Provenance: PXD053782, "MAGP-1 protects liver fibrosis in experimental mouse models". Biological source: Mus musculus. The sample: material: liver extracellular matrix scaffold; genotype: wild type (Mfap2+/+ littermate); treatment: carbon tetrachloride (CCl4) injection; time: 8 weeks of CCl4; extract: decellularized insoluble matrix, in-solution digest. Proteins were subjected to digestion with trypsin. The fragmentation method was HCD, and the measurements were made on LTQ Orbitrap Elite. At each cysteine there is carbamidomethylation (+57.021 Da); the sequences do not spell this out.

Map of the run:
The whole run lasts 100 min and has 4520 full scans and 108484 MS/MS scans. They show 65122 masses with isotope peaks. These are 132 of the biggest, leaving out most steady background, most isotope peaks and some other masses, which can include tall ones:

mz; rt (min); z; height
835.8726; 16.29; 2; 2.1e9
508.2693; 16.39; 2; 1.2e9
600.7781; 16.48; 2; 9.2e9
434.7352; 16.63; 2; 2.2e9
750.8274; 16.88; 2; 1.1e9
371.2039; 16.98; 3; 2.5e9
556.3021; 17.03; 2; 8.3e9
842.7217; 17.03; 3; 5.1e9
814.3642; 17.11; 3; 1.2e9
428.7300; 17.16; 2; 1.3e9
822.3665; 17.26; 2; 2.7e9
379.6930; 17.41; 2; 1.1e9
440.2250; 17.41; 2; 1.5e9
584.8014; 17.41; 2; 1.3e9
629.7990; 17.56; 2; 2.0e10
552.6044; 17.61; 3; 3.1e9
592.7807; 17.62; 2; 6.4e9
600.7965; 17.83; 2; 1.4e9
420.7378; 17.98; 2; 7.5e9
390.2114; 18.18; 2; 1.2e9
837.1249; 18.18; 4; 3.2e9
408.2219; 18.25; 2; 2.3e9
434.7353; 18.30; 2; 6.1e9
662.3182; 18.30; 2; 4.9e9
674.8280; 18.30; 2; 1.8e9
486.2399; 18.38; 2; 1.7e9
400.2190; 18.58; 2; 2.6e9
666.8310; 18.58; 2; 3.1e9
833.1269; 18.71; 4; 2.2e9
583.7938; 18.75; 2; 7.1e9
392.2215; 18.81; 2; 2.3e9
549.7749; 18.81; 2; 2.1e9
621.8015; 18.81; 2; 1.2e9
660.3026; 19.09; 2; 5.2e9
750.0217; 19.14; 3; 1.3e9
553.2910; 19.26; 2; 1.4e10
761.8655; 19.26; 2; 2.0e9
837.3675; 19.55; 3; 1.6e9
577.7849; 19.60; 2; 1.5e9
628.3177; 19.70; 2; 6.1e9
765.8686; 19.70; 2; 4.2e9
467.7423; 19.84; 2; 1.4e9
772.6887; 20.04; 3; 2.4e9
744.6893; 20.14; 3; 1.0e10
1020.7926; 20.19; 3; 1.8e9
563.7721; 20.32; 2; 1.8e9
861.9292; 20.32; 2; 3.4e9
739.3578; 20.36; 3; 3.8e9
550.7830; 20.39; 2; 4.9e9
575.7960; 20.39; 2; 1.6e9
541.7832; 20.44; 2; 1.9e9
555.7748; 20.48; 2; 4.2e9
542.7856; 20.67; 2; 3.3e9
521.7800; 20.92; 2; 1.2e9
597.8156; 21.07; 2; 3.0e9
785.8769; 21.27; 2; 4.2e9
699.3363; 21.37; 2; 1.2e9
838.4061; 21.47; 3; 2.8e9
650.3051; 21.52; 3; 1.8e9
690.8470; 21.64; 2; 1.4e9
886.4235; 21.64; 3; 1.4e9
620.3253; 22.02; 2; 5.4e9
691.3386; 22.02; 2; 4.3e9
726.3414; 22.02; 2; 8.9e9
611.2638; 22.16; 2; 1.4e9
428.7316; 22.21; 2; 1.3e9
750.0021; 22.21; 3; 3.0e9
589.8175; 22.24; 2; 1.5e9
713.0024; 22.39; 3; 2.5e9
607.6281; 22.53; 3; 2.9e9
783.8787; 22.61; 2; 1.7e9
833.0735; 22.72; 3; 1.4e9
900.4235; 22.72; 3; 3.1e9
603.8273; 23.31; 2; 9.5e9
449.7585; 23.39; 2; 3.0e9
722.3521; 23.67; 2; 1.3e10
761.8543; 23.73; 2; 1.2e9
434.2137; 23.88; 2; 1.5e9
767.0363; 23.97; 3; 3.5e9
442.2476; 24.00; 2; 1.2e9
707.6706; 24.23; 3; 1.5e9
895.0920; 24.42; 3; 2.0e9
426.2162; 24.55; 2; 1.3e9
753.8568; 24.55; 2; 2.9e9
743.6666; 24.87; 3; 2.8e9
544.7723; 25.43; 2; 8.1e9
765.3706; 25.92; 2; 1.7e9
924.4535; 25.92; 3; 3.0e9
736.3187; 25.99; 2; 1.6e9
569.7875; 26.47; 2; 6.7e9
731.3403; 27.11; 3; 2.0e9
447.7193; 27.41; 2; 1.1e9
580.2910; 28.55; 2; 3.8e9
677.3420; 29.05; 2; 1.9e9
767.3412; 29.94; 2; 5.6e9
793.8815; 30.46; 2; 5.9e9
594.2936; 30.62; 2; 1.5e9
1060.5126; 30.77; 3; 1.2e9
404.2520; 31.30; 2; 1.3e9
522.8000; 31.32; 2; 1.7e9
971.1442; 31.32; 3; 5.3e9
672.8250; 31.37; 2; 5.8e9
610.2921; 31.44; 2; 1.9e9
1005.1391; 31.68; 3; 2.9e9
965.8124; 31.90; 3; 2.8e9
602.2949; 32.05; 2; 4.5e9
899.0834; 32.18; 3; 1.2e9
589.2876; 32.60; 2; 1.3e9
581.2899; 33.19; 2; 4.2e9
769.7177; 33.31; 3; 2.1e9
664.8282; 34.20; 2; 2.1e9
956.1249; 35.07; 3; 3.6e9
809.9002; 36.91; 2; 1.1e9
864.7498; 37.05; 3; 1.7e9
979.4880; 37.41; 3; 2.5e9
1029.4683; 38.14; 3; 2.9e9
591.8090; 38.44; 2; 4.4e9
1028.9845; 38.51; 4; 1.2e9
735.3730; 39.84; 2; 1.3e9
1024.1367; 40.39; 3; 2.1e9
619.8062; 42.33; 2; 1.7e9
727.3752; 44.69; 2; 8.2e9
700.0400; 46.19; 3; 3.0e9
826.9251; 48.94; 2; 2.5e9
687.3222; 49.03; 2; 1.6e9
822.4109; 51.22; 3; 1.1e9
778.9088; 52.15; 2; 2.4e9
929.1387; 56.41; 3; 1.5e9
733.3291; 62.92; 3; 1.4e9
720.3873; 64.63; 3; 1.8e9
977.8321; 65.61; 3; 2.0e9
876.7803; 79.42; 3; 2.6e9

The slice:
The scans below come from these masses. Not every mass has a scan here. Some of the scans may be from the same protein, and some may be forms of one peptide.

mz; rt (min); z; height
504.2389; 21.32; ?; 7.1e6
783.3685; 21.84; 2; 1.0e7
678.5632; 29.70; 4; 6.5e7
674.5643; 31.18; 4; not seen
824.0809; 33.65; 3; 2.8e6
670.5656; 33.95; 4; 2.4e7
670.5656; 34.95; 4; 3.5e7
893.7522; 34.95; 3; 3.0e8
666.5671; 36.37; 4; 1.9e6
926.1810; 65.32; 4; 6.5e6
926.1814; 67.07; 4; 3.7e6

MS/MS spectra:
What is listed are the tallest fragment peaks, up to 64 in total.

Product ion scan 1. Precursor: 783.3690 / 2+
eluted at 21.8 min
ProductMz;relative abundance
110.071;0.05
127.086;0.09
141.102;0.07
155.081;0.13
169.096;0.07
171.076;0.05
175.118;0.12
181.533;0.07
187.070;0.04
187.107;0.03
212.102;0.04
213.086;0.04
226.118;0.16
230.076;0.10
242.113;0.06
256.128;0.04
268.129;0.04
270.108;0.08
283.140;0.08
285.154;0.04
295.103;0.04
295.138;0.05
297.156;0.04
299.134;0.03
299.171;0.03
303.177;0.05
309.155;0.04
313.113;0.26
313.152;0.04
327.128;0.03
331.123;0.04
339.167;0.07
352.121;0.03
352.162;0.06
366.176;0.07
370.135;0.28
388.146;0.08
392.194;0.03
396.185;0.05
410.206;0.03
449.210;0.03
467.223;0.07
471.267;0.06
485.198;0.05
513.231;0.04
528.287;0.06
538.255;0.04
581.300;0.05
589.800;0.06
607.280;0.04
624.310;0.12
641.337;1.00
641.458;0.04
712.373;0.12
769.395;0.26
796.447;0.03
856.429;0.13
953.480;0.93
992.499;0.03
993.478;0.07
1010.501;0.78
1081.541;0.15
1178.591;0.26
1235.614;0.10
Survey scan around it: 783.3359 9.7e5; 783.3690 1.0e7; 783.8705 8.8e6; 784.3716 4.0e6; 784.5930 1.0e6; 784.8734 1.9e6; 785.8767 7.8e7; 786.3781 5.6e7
Best hit: GSPGEQGPSGASGPAGPR [secure, 99%]
Peak assignments: y_7+ at 641.337, y_11+ at 953.480, y_12+ at 1010.501, y_9+ at 769.395, internal GPA at 226.118, y_10+ at 856.429, internal PG at 155.081, y_7-NH3+ at 624.310, y_8+ at 712.373, y_1+ at 175.118, internal PG-CO at 127.086, internal QGP at 283.140, y_12-NH3+ at 993.478, internal PA-CO at 141.102, internal PA at 169.096, b_3+ at 242.113, internal PSGA at 313.152, internal GE at 187.070, b_4+ at 299.134, y_12-H2O+ at 992.499

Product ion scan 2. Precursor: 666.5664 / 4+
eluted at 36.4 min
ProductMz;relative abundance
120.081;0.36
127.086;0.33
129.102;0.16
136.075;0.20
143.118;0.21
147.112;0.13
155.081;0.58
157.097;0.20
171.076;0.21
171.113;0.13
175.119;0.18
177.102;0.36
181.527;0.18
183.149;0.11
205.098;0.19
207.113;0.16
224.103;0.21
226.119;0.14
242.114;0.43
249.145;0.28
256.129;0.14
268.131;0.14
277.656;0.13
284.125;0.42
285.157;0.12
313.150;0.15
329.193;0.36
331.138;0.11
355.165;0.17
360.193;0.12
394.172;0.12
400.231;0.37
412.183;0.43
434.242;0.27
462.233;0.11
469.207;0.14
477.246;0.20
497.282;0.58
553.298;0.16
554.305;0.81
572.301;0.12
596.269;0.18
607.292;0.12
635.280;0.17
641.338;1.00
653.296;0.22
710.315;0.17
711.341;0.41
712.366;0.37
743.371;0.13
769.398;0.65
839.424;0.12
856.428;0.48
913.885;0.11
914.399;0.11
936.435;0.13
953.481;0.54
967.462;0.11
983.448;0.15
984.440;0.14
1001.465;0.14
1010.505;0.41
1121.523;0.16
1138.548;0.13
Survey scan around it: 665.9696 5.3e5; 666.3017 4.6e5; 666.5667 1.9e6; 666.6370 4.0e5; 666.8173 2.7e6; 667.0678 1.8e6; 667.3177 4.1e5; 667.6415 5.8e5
Relative to scan 1, this peptide measures about 1097.51 Da heavier. Recurring here: scan 1's y_1+, y_7+, y_8+, y_9+, y_10+, y_11+ and y_12+.
Best hit: GFSGLQGPP(+15.99)GSPGSPGEQGPSGASGPAGPR [uncertain, 55%] or GFSGLQGPPGSP(+15.99)GSPGEQGPSGASGPAGPR [outside chance, 15%]
The fragments leave the site open.
Peak assignments (top candidate): y_7+ at 641.338, y_6+ at 554.305, y_9+ at 769.398, y_5+ at 497.282, internal GP at 155.081, y_11+ at 953.481, y_10+ at 856.428, internal PGEQ at 412.183, internal GSP at 242.114, internal PGE at 284.125, y_12+ at 1010.505, y_16++ at 711.341, y_4+ at 400.231, y_8+ at 712.366, F immonium at 120.081, a_2+ at 177.102, y_3+ at 329.193, internal GP-CO at 127.086, y_5++ at 249.145, a_5+ at 434.242, internal GSP-H2O at 224.103, internal P(+15.99)G at 171.076, internal GL-CO at 143.118, y_11++ at 477.246, b_2+ at 205.098, y_1+ at 175.119, y_13-NH3+ at 1121.523, b_11-H2O+ at 983.448, internal PSGA at 313.150, b_11-NH3+ at 984.440, internal GPP(+15.99) at 268.131, internal GPA at 226.119, b_11+ at 1001.465, internal PGEQG at 469.207, y_13+ at 1138.548, internal GL at 171.113, y_6++ at 277.656, b_4-H2O+ at 331.138, b_5+ at 462.233

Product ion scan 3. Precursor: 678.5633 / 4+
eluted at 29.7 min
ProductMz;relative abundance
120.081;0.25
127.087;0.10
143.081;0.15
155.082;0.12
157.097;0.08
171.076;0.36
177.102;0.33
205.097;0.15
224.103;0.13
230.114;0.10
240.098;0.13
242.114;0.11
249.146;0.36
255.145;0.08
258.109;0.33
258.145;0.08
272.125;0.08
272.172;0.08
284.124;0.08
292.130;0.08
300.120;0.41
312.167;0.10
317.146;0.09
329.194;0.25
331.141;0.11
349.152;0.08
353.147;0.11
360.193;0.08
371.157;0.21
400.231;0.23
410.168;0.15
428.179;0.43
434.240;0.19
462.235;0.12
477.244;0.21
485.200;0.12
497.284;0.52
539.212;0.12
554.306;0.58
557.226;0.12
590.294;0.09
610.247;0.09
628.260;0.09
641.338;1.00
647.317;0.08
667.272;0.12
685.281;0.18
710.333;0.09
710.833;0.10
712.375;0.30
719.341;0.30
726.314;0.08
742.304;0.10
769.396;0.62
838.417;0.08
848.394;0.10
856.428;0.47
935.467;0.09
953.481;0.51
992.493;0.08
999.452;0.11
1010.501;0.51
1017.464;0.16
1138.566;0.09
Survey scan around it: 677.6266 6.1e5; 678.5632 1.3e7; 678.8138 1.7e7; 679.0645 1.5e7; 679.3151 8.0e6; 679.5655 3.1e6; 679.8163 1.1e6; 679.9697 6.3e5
Against scan 1, this peptide measures about 1145.50 Da heavier. The peaks in common include that scan's y_7+, y_8+, y_9+, y_10+, y_11+ and y_12+.
Best hit: GFSGLQGP(+15.99)P(+15.99)GSP(+15.99)GSP(+15.99)GEQGPSGASGPAGPR [favoured, 70%]
Peak assignments: y_7+ at 641.338, y_9+ at 769.396, y_6+ at 554.306, y_5+ at 497.284, y_12+ at 1010.501, y_11+ at 953.481, y_10+ at 856.428, internal P(+15.99)GEQ at 428.179, internal P(+15.99)GE at 300.120, y_5++ at 249.146, internal GP(+15.99) at 171.076, a_2+ at 177.102, internal EQ at 258.109, y_16++ at 719.341, y_8+ at 712.375, F immonium at 120.081, y_3+ at 329.194, y_4+ at 400.231, y_11++ at 477.244, internal P(+15.99)P(+15.99)GS at 371.157, a_5+ at 434.240, b_11+ at 1017.464, internal GP(+15.99)-CO at 143.081, b_2+ at 205.097, internal EQ-H2O at 240.098, internal GPS-H2O at 224.103, internal P(+15.99)GEQG at 485.200, b_5+ at 462.235, internal GP at 155.082, internal GPS at 242.114, b_11-H2O+ at 999.452, b_4-H2O+ at 331.141, internal GP-CO at 127.087, internal EQ-CO at 230.114, y_3-NH3+ at 312.167, y_16-NH3++ at 710.833, y_13+ at 1138.566, b_6+ at 590.294, y_16-H2O++ at 710.333, y_11-H2O+ at 935.467, b_3+ at 292.130, y_2+ at 272.172, y_12-H2O+ at 992.493, internal GP(+15.99)P(+15.99) at 284.124, b_4+ at 349.152, internal SGL at 258.145, y_10-H2O+ at 838.417, y_2-NH3+ at 255.145, b_7+ at 647.317

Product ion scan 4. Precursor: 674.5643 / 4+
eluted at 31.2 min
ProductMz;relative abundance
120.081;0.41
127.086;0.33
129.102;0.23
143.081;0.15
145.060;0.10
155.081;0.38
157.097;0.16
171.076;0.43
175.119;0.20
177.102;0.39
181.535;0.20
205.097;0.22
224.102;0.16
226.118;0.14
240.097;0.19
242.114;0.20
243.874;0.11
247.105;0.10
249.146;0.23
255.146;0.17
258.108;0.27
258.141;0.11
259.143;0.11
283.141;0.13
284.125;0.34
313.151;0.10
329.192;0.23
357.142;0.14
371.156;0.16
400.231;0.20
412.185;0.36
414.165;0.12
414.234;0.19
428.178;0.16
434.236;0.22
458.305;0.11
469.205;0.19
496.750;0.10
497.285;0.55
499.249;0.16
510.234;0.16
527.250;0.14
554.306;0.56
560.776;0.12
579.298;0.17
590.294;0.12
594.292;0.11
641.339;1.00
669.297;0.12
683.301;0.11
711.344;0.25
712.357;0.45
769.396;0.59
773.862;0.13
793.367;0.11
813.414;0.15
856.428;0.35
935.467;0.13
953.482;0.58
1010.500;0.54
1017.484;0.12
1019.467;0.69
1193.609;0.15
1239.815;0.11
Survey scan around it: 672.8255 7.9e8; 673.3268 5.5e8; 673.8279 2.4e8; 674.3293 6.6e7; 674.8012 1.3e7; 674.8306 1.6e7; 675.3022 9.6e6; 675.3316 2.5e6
Best hit: GFSGLQGPP(+15.99)GSP(+15.99)GSP(+15.99)GEQGPSGASGPAGPR [outside chance, 20%] or GFSGLQGP(+15.99)P(+15.99)GSP(+15.99)GSPGEQGPSGASGPAGPR [outside chance, 15%]
The fragments leave the site open.
Peak assignments (top candidate): y_7+ at 641.339, y_9+ at 769.396, y_11+ at 953.482, y_6+ at 554.306, y_5+ at 497.285, y_12+ at 1010.500, internal P(+15.99)G at 171.076, F immonium at 120.081, a_2+ at 177.102, internal GP at 155.081, internal EQGP at 412.185, y_10+ at 856.428, internal GP-CO at 127.086, internal EQ at 258.108, y_5++ at 249.146, y_3+ at 329.192, b_2+ at 205.097, y_4+ at 400.231, y_1+ at 175.119, internal GPS at 242.114, internal EQ-H2O at 240.097, y_2-NH3+ at 255.146, internal P(+15.99)GSP(+15.99) at 371.156, internal GPS-H2O at 224.102, internal P(+15.99)GEQ at 428.178, internal P(+15.99)G-CO at 143.081, internal GPA at 226.118, internal QGP at 283.141, y_11-H2O+ at 935.467, b_6+ at 590.294, y_13-H2O++ at 560.776, y_12-H2O++ at 496.750, internal SG at 145.060, internal PSGA at 313.151

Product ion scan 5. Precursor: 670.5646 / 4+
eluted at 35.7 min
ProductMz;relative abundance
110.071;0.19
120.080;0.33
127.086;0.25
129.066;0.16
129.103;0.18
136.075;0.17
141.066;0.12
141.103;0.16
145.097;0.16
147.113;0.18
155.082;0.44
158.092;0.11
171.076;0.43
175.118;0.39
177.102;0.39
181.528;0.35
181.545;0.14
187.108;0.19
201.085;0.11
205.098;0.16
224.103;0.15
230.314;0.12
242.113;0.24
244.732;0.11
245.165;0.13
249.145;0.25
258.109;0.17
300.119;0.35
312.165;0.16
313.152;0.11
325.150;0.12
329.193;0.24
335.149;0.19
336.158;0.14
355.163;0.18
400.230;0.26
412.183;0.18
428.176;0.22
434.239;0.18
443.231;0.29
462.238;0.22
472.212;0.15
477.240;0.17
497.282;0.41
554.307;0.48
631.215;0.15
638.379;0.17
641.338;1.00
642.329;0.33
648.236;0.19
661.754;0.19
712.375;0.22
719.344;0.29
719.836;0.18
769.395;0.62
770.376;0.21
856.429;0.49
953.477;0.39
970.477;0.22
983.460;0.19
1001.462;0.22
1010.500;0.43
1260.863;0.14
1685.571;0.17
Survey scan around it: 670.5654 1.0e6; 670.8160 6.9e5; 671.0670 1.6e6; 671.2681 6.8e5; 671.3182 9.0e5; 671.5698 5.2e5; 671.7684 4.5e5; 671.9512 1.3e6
Relative to scan 1, the neutral mass is about 1113.51 Da heavier. The peaks in common include scan 1's y_1+, y_7+, y_8+, y_9+, y_10+, y_11+ and y_12+.
Best hit: GFSGLQGPP(+15.99)GSPGSP(+15.99)GEQGPSGASGPAGPR [uncertain, 60%] or GFSGLQGPP(+15.99)GSP(+15.99)GSPGEQGPSGASGPAGPR [outside chance, 10%]
The fragments leave the site open.
Peak assignments (top candidate): y_7+ at 641.338, y_9+ at 769.395, y_10+ at 856.429, y_6+ at 554.307, internal GP at 155.082, y_12+ at 1010.500, internal P(+15.99)G at 171.076, y_5+ at 497.282, a_2+ at 177.102, y_1+ at 175.118, y_11+ at 953.477, internal P(+15.99)GE at 300.119, F immonium at 120.080, y_16++ at 719.344, y_4+ at 400.230, internal GP-CO at 127.086, y_5++ at 249.145, y_3+ at 329.193, internal GSP at 242.113, internal P(+15.99)GEQ at 428.176, b_5+ at 462.238, y_8+ at 712.375, b_11+ at 1001.462, b_11-H2O+ at 983.460, internal EQGP at 412.183, internal PP(+15.99)GS at 355.163, a_5+ at 434.239, internal EQ at 258.109, y_11++ at 477.240, y_3-NH3+ at 312.165, internal GA at 129.066, b_2+ at 205.098, internal GSP-H2O at 224.103, internal GPP(+15.99)G at 325.150, internal PSGA at 313.152, y_1-NH3+ at 158.092

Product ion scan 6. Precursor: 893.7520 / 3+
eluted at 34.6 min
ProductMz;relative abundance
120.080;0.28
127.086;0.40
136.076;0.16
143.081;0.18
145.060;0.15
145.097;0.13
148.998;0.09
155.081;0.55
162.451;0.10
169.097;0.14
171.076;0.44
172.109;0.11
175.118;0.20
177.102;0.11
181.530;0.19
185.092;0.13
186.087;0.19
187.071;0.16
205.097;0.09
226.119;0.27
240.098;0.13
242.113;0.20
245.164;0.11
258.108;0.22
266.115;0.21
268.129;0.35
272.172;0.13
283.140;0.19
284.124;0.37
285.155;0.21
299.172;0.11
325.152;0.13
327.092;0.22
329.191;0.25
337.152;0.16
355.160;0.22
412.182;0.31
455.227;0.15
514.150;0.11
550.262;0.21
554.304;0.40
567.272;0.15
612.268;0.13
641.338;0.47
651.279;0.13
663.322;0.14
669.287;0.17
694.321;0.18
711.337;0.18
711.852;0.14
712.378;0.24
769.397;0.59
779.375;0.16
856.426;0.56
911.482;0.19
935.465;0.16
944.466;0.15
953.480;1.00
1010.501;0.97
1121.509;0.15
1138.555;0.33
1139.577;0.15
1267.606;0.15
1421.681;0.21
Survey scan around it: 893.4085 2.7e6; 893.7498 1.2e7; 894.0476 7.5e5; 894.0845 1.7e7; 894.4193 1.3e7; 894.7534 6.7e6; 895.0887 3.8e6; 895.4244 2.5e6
Best hit: GFSGLQGPP(+15.99)GSP(+15.99)GSPGEQGPSGASGPAGPR [outside chance, 30%]
Peak assignments: y_11+ at 953.480, y_12+ at 1010.501, y_9+ at 769.397, y_10+ at 856.426, internal GP at 155.081, y_7+ at 641.338, internal P(+15.99)G at 171.076, internal GP-CO at 127.086, y_6+ at 554.304, internal PGE at 284.124, internal GPP(+15.99) at 268.129, y_13+ at 1138.555, internal PGEQ at 412.182, F immonium at 120.080, internal GPA at 226.119, y_3+ at 329.191, y_8+ at 712.378, internal EQ at 258.108, internal PP(+15.99)GS at 355.160, y_16+ at 1421.681, internal PGE-H2O at 266.115, y_1+ at 175.118, internal GSP at 242.113, internal QGP at 283.140, internal QG at 186.087, y_16++ at 711.337, internal P(+15.99)G-CO at 143.081, internal GE at 187.071, y_11-H2O+ at 935.465, internal SG at 145.060, y_14+ at 1267.606, internal PA at 169.097, internal SP at 185.092, internal EQ-H2O at 240.098, internal GPP(+15.99)G at 325.152, y_2+ at 272.172, a_2+ at 177.102, internal GLQ at 299.172, b_2+ at 205.097

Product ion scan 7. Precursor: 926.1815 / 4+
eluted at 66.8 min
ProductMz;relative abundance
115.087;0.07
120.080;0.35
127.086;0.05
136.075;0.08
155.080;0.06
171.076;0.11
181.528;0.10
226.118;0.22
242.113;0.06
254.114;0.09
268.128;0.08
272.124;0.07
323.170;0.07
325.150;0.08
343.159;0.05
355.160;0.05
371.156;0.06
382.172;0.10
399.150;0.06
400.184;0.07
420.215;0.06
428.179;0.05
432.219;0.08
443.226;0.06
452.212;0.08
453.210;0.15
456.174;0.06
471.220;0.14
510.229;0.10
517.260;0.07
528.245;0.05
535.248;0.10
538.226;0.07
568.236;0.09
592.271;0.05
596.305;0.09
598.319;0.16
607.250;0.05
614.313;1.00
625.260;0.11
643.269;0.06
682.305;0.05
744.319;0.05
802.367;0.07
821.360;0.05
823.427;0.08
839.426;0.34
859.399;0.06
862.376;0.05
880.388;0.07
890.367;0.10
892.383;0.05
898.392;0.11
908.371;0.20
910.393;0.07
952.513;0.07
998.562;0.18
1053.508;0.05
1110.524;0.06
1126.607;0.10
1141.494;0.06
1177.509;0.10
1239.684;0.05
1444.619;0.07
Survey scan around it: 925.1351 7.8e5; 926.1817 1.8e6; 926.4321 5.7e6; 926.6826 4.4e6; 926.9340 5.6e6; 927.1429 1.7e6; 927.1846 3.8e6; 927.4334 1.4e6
Best hit: unidentified

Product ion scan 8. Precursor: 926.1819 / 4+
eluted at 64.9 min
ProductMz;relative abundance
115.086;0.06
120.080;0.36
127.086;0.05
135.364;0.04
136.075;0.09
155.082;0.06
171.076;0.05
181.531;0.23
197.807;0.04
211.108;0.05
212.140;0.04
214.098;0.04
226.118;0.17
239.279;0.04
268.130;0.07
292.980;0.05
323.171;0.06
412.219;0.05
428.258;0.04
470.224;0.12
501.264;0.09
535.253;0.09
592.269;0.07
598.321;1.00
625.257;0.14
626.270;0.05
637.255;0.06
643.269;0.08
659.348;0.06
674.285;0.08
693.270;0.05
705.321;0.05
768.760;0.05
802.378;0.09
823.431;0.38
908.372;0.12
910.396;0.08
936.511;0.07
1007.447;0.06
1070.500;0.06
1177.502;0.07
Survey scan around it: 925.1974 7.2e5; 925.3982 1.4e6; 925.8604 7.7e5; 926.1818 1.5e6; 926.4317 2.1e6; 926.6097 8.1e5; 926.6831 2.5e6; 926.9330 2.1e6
Best hit: TGDSGPAGPP(+15.99)GPP(+15.99)GP(+15.99)P(+15.99)GPPGPPSGGYDFSFLPQPPQEK [outside chance, 15%] or TGDSGPAGP(+15.99)PGPP(+15.99)GPP(+15.99)GPP(+15.99)GPPSGGYDFSFLPQPPQEK [outside chance, 15%]
The fragments leave the site open.
Peak assignments (top candidate): y_5+ at 598.321, y_7+ at 823.431, F immonium at 120.080, internal PQ at 226.118, b_8-H2O+ at 625.257, Y immonium at 136.075, internal PP(+15.99)GPP(+15.99)G at 535.253, y_4+ at 501.264, b_11+ at 910.396, b_8+ at 643.269, b_14+ at 1177.502, internal GPP(+15.99) at 268.130, y_8+ at 936.511, internal PQP at 323.171, internal GP at 155.082, b_12+ at 1007.447, y_11++ at 659.348, internal P(+15.99)G at 171.076, y_7++ at 412.219, internal PP(+15.99) at 211.108, internal GP-CO at 127.086

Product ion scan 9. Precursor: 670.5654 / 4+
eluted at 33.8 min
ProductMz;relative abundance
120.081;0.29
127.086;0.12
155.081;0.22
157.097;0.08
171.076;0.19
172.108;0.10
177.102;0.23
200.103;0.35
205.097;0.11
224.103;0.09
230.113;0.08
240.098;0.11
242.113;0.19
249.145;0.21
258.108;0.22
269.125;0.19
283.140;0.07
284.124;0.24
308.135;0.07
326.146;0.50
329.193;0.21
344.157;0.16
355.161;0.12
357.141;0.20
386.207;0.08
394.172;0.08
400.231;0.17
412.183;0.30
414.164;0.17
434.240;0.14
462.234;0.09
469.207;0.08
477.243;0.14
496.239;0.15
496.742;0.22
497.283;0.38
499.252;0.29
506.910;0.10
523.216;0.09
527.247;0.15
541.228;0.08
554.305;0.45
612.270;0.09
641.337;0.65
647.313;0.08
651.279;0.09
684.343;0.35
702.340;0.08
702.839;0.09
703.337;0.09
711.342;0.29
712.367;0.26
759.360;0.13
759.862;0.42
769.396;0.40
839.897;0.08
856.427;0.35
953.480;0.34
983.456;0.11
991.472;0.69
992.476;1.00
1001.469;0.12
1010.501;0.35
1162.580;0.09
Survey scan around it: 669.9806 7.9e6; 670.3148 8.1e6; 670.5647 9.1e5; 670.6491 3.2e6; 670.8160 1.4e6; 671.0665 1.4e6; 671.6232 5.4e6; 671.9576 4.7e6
Relative to scan 1, the neutral mass is about 1113.51 Da heavier. The peaks in common include scan 1's y_7+, y_8+, y_9+, y_10+, y_11+ and y_12+.
Best hit: GFSGLQGPP(+15.99)GSP(+15.99)GSPGEQGPSGASGPAGPR [favoured, 65%]
Peak assignments: y_7+ at 641.337, y_6+ at 554.305, y_9+ at 769.396, y_5+ at 497.283, y_12+ at 1010.501, y_10+ at 856.427, y_11+ at 953.480, internal PGEQ at 412.183, F immonium at 120.081, y_16++ at 711.342, y_8+ at 712.367, internal PGE at 284.124, a_2+ at 177.102, internal EQ at 258.108, internal GP at 155.081, y_3+ at 329.193, y_5++ at 249.145, internal P(+15.99)G at 171.076, internal GSP at 242.113, y_4+ at 400.231, y_11++ at 477.243, a_5+ at 434.240, b_11+ at 1001.469, internal PP(+15.99)GS at 355.161, internal GP-CO at 127.086, internal EQ-H2O at 240.098, b_2+ at 205.097, b_11-H2O+ at 983.456, b_5+ at 462.234, internal GSP-H2O at 224.103, y_16-H2O++ 2nd isotope at 703.337, y_16-H2O++ isotope at 702.839, internal P(+15.99)GSPGE at 541.228, internal PGEQG at 469.207, b_7+ at 647.313, y_19++ at 839.897, y_16-H2O++ at 702.340, internal EQ-CO at 230.113, internal QGP at 283.140

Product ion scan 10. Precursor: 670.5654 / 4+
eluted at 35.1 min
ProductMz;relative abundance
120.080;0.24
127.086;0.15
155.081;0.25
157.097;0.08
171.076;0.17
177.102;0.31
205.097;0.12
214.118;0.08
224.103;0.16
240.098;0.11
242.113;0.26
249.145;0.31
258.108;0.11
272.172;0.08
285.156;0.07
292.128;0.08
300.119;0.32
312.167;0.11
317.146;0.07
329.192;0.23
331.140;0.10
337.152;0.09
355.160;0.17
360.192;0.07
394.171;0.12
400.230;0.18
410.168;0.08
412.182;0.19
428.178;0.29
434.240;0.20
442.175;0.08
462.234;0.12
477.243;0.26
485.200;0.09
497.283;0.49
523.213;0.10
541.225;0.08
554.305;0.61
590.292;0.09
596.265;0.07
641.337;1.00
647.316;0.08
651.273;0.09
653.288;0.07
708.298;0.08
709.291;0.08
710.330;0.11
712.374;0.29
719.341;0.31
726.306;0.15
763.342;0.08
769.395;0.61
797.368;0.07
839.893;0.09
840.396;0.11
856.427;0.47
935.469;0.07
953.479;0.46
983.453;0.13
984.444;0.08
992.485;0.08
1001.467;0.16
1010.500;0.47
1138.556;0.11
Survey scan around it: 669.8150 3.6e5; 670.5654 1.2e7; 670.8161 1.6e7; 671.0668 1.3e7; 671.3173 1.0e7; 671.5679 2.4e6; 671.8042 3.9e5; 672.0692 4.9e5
Compared with scan 1, this peptide measures about 1113.51 Da heavier. Shared peaks include that scan's y_7+, y_8+, y_9+, y_10+, y_11+ and y_12+.
Best hit: GFSGLQGPP(+15.99)GSPGSP(+15.99)GEQGPSGASGPAGPR [favoured, 65%]
Peak assignments: y_7+ at 641.337, y_6+ at 554.305, y_9+ at 769.395, y_5+ at 497.283, y_12+ at 1010.500, y_10+ at 856.427, y_11+ at 953.479, internal P(+15.99)GE at 300.119, y_5++ at 249.145, a_2+ at 177.102, y_16++ at 719.341, y_8+ at 712.374, internal P(+15.99)GEQ at 428.178, internal GSP at 242.113, y_11++ at 477.243, internal GP at 155.081, F immonium at 120.080, y_3+ at 329.192, a_5+ at 434.240, internal EQGP at 412.182, y_4+ at 400.230, internal PP(+15.99)GS at 355.160, internal P(+15.99)G at 171.076, b_11+ at 1001.467, internal GSP-H2O at 224.103, internal GP-CO at 127.086, b_11-H2O+ at 983.453, b_5+ at 462.234, b_2+ at 205.097, internal EQ-H2O at 240.098, internal EQ at 258.108, y_16-H2O++ at 710.330, y_3-NH3+ at 312.167, y_13+ at 1138.556, b_9-NH3+ at 840.396, b_4-H2O+ at 331.140, internal P(+15.99)GEQG at 485.200, y_19++ at 839.893, b_6+ at 590.292, y_12-H2O+ at 992.485, b_3+ at 292.128, internal PGSP(+15.99)GE at 541.225, b_7+ at 647.316, b_11-NH3+ at 984.444, y_2+ at 272.172, y_11-H2O+ at 935.469

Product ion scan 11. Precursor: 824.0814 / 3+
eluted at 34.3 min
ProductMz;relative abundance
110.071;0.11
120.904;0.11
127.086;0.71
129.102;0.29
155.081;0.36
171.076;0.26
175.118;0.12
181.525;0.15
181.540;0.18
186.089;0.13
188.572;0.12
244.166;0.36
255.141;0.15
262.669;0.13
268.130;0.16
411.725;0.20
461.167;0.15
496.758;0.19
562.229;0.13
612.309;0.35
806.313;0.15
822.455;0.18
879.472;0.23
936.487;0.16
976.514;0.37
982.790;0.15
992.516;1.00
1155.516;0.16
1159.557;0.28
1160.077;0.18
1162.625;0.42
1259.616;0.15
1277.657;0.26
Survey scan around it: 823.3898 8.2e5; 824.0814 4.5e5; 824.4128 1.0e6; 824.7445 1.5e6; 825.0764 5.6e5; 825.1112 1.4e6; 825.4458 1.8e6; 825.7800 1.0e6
Best hit: GPP(+15.99)GSAGSPGKDGLNGLP(+15.99)GPIGP(+15.99)P(+15.99)GPR [outside chance, 10%] or GPP(+15.99)GSAGSPGKDGLNGLP(+15.99)GPIGPP(+15.99)GP(+15.99)R [outside chance, 10%] or GPPGSAGSP(+15.99)GKDGLNGLP(+15.99)GPIGP(+15.99)P(+15.99)GPR [outside chance, 5%] or GPPGSAGSP(+15.99)GKDGLNGLP(+15.99)GPIGPP(+15.99)GP(+15.99)R [outside chance, 5%]
The fragments leave the site open.
Peak assignments (top candidate): y_10+ at 992.516, a_2+ at 127.086, y_12+ at 1162.625, b_2+ at 155.081, y_6+ at 612.309, internal P(+15.99)G at 171.076, y_9+ at 879.472, y_8++ at 411.725, y_10++ at 496.758, y_8+ at 822.455, b_3+ at 268.130, y_13-NH3+ at 1259.616, y_2-NH3+ at 255.141, y_1+ at 175.118

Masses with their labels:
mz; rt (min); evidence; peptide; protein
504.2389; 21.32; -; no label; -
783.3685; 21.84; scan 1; GSPGEQGPSGASGPAGPR; Col1a1
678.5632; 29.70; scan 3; GFSGLQGP(+15.99)P(+15.99)GSP(+15.99)GSP(+15.99)GEQGPSGASGPAGPR (uncertain); Col1a1, if the peptide is right
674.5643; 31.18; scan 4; GFSGLQGPP(+15.99)GSP(+15.99)GSP(+15.99)GEQGPSGASGPAGPR (only a guess); Col1a1, if the peptide is right
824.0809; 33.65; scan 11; GPP(+15.99)GSAGSPGKDGLNGLP(+15.99)GPIGP(+15.99)P(+15.99)GPR (only a guess); Col1a1, if the peptide is right
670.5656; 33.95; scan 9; GFSGLQGPP(+15.99)GSP(+15.99)GSPGEQGPSGASGPAGPR (uncertain); Col1a1, if the peptide is right
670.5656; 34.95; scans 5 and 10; GFSGLQGPP(+15.99)GSPGSP(+15.99)GEQGPSGASGPAGPR (uncertain); Col1a1, if the peptide is right
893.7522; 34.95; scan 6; GFSGLQGPP(+15.99)GSP(+15.99)GSPGEQGPSGASGPAGPR (only a guess); Col1a1, if the peptide is right
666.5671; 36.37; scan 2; GFSGLQGPP(+15.99)GSPGSPGEQGPSGASGPAGPR (uncertain); Col1a1, if the peptide is right
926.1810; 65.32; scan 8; TGDSGPAGPP(+15.99)GPP(+15.99)GP(+15.99)P(+15.99)GPPGPPSGGYDFSFLPQPPQEK (only a guess); Col1a1, if the peptide is right
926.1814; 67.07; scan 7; no label; -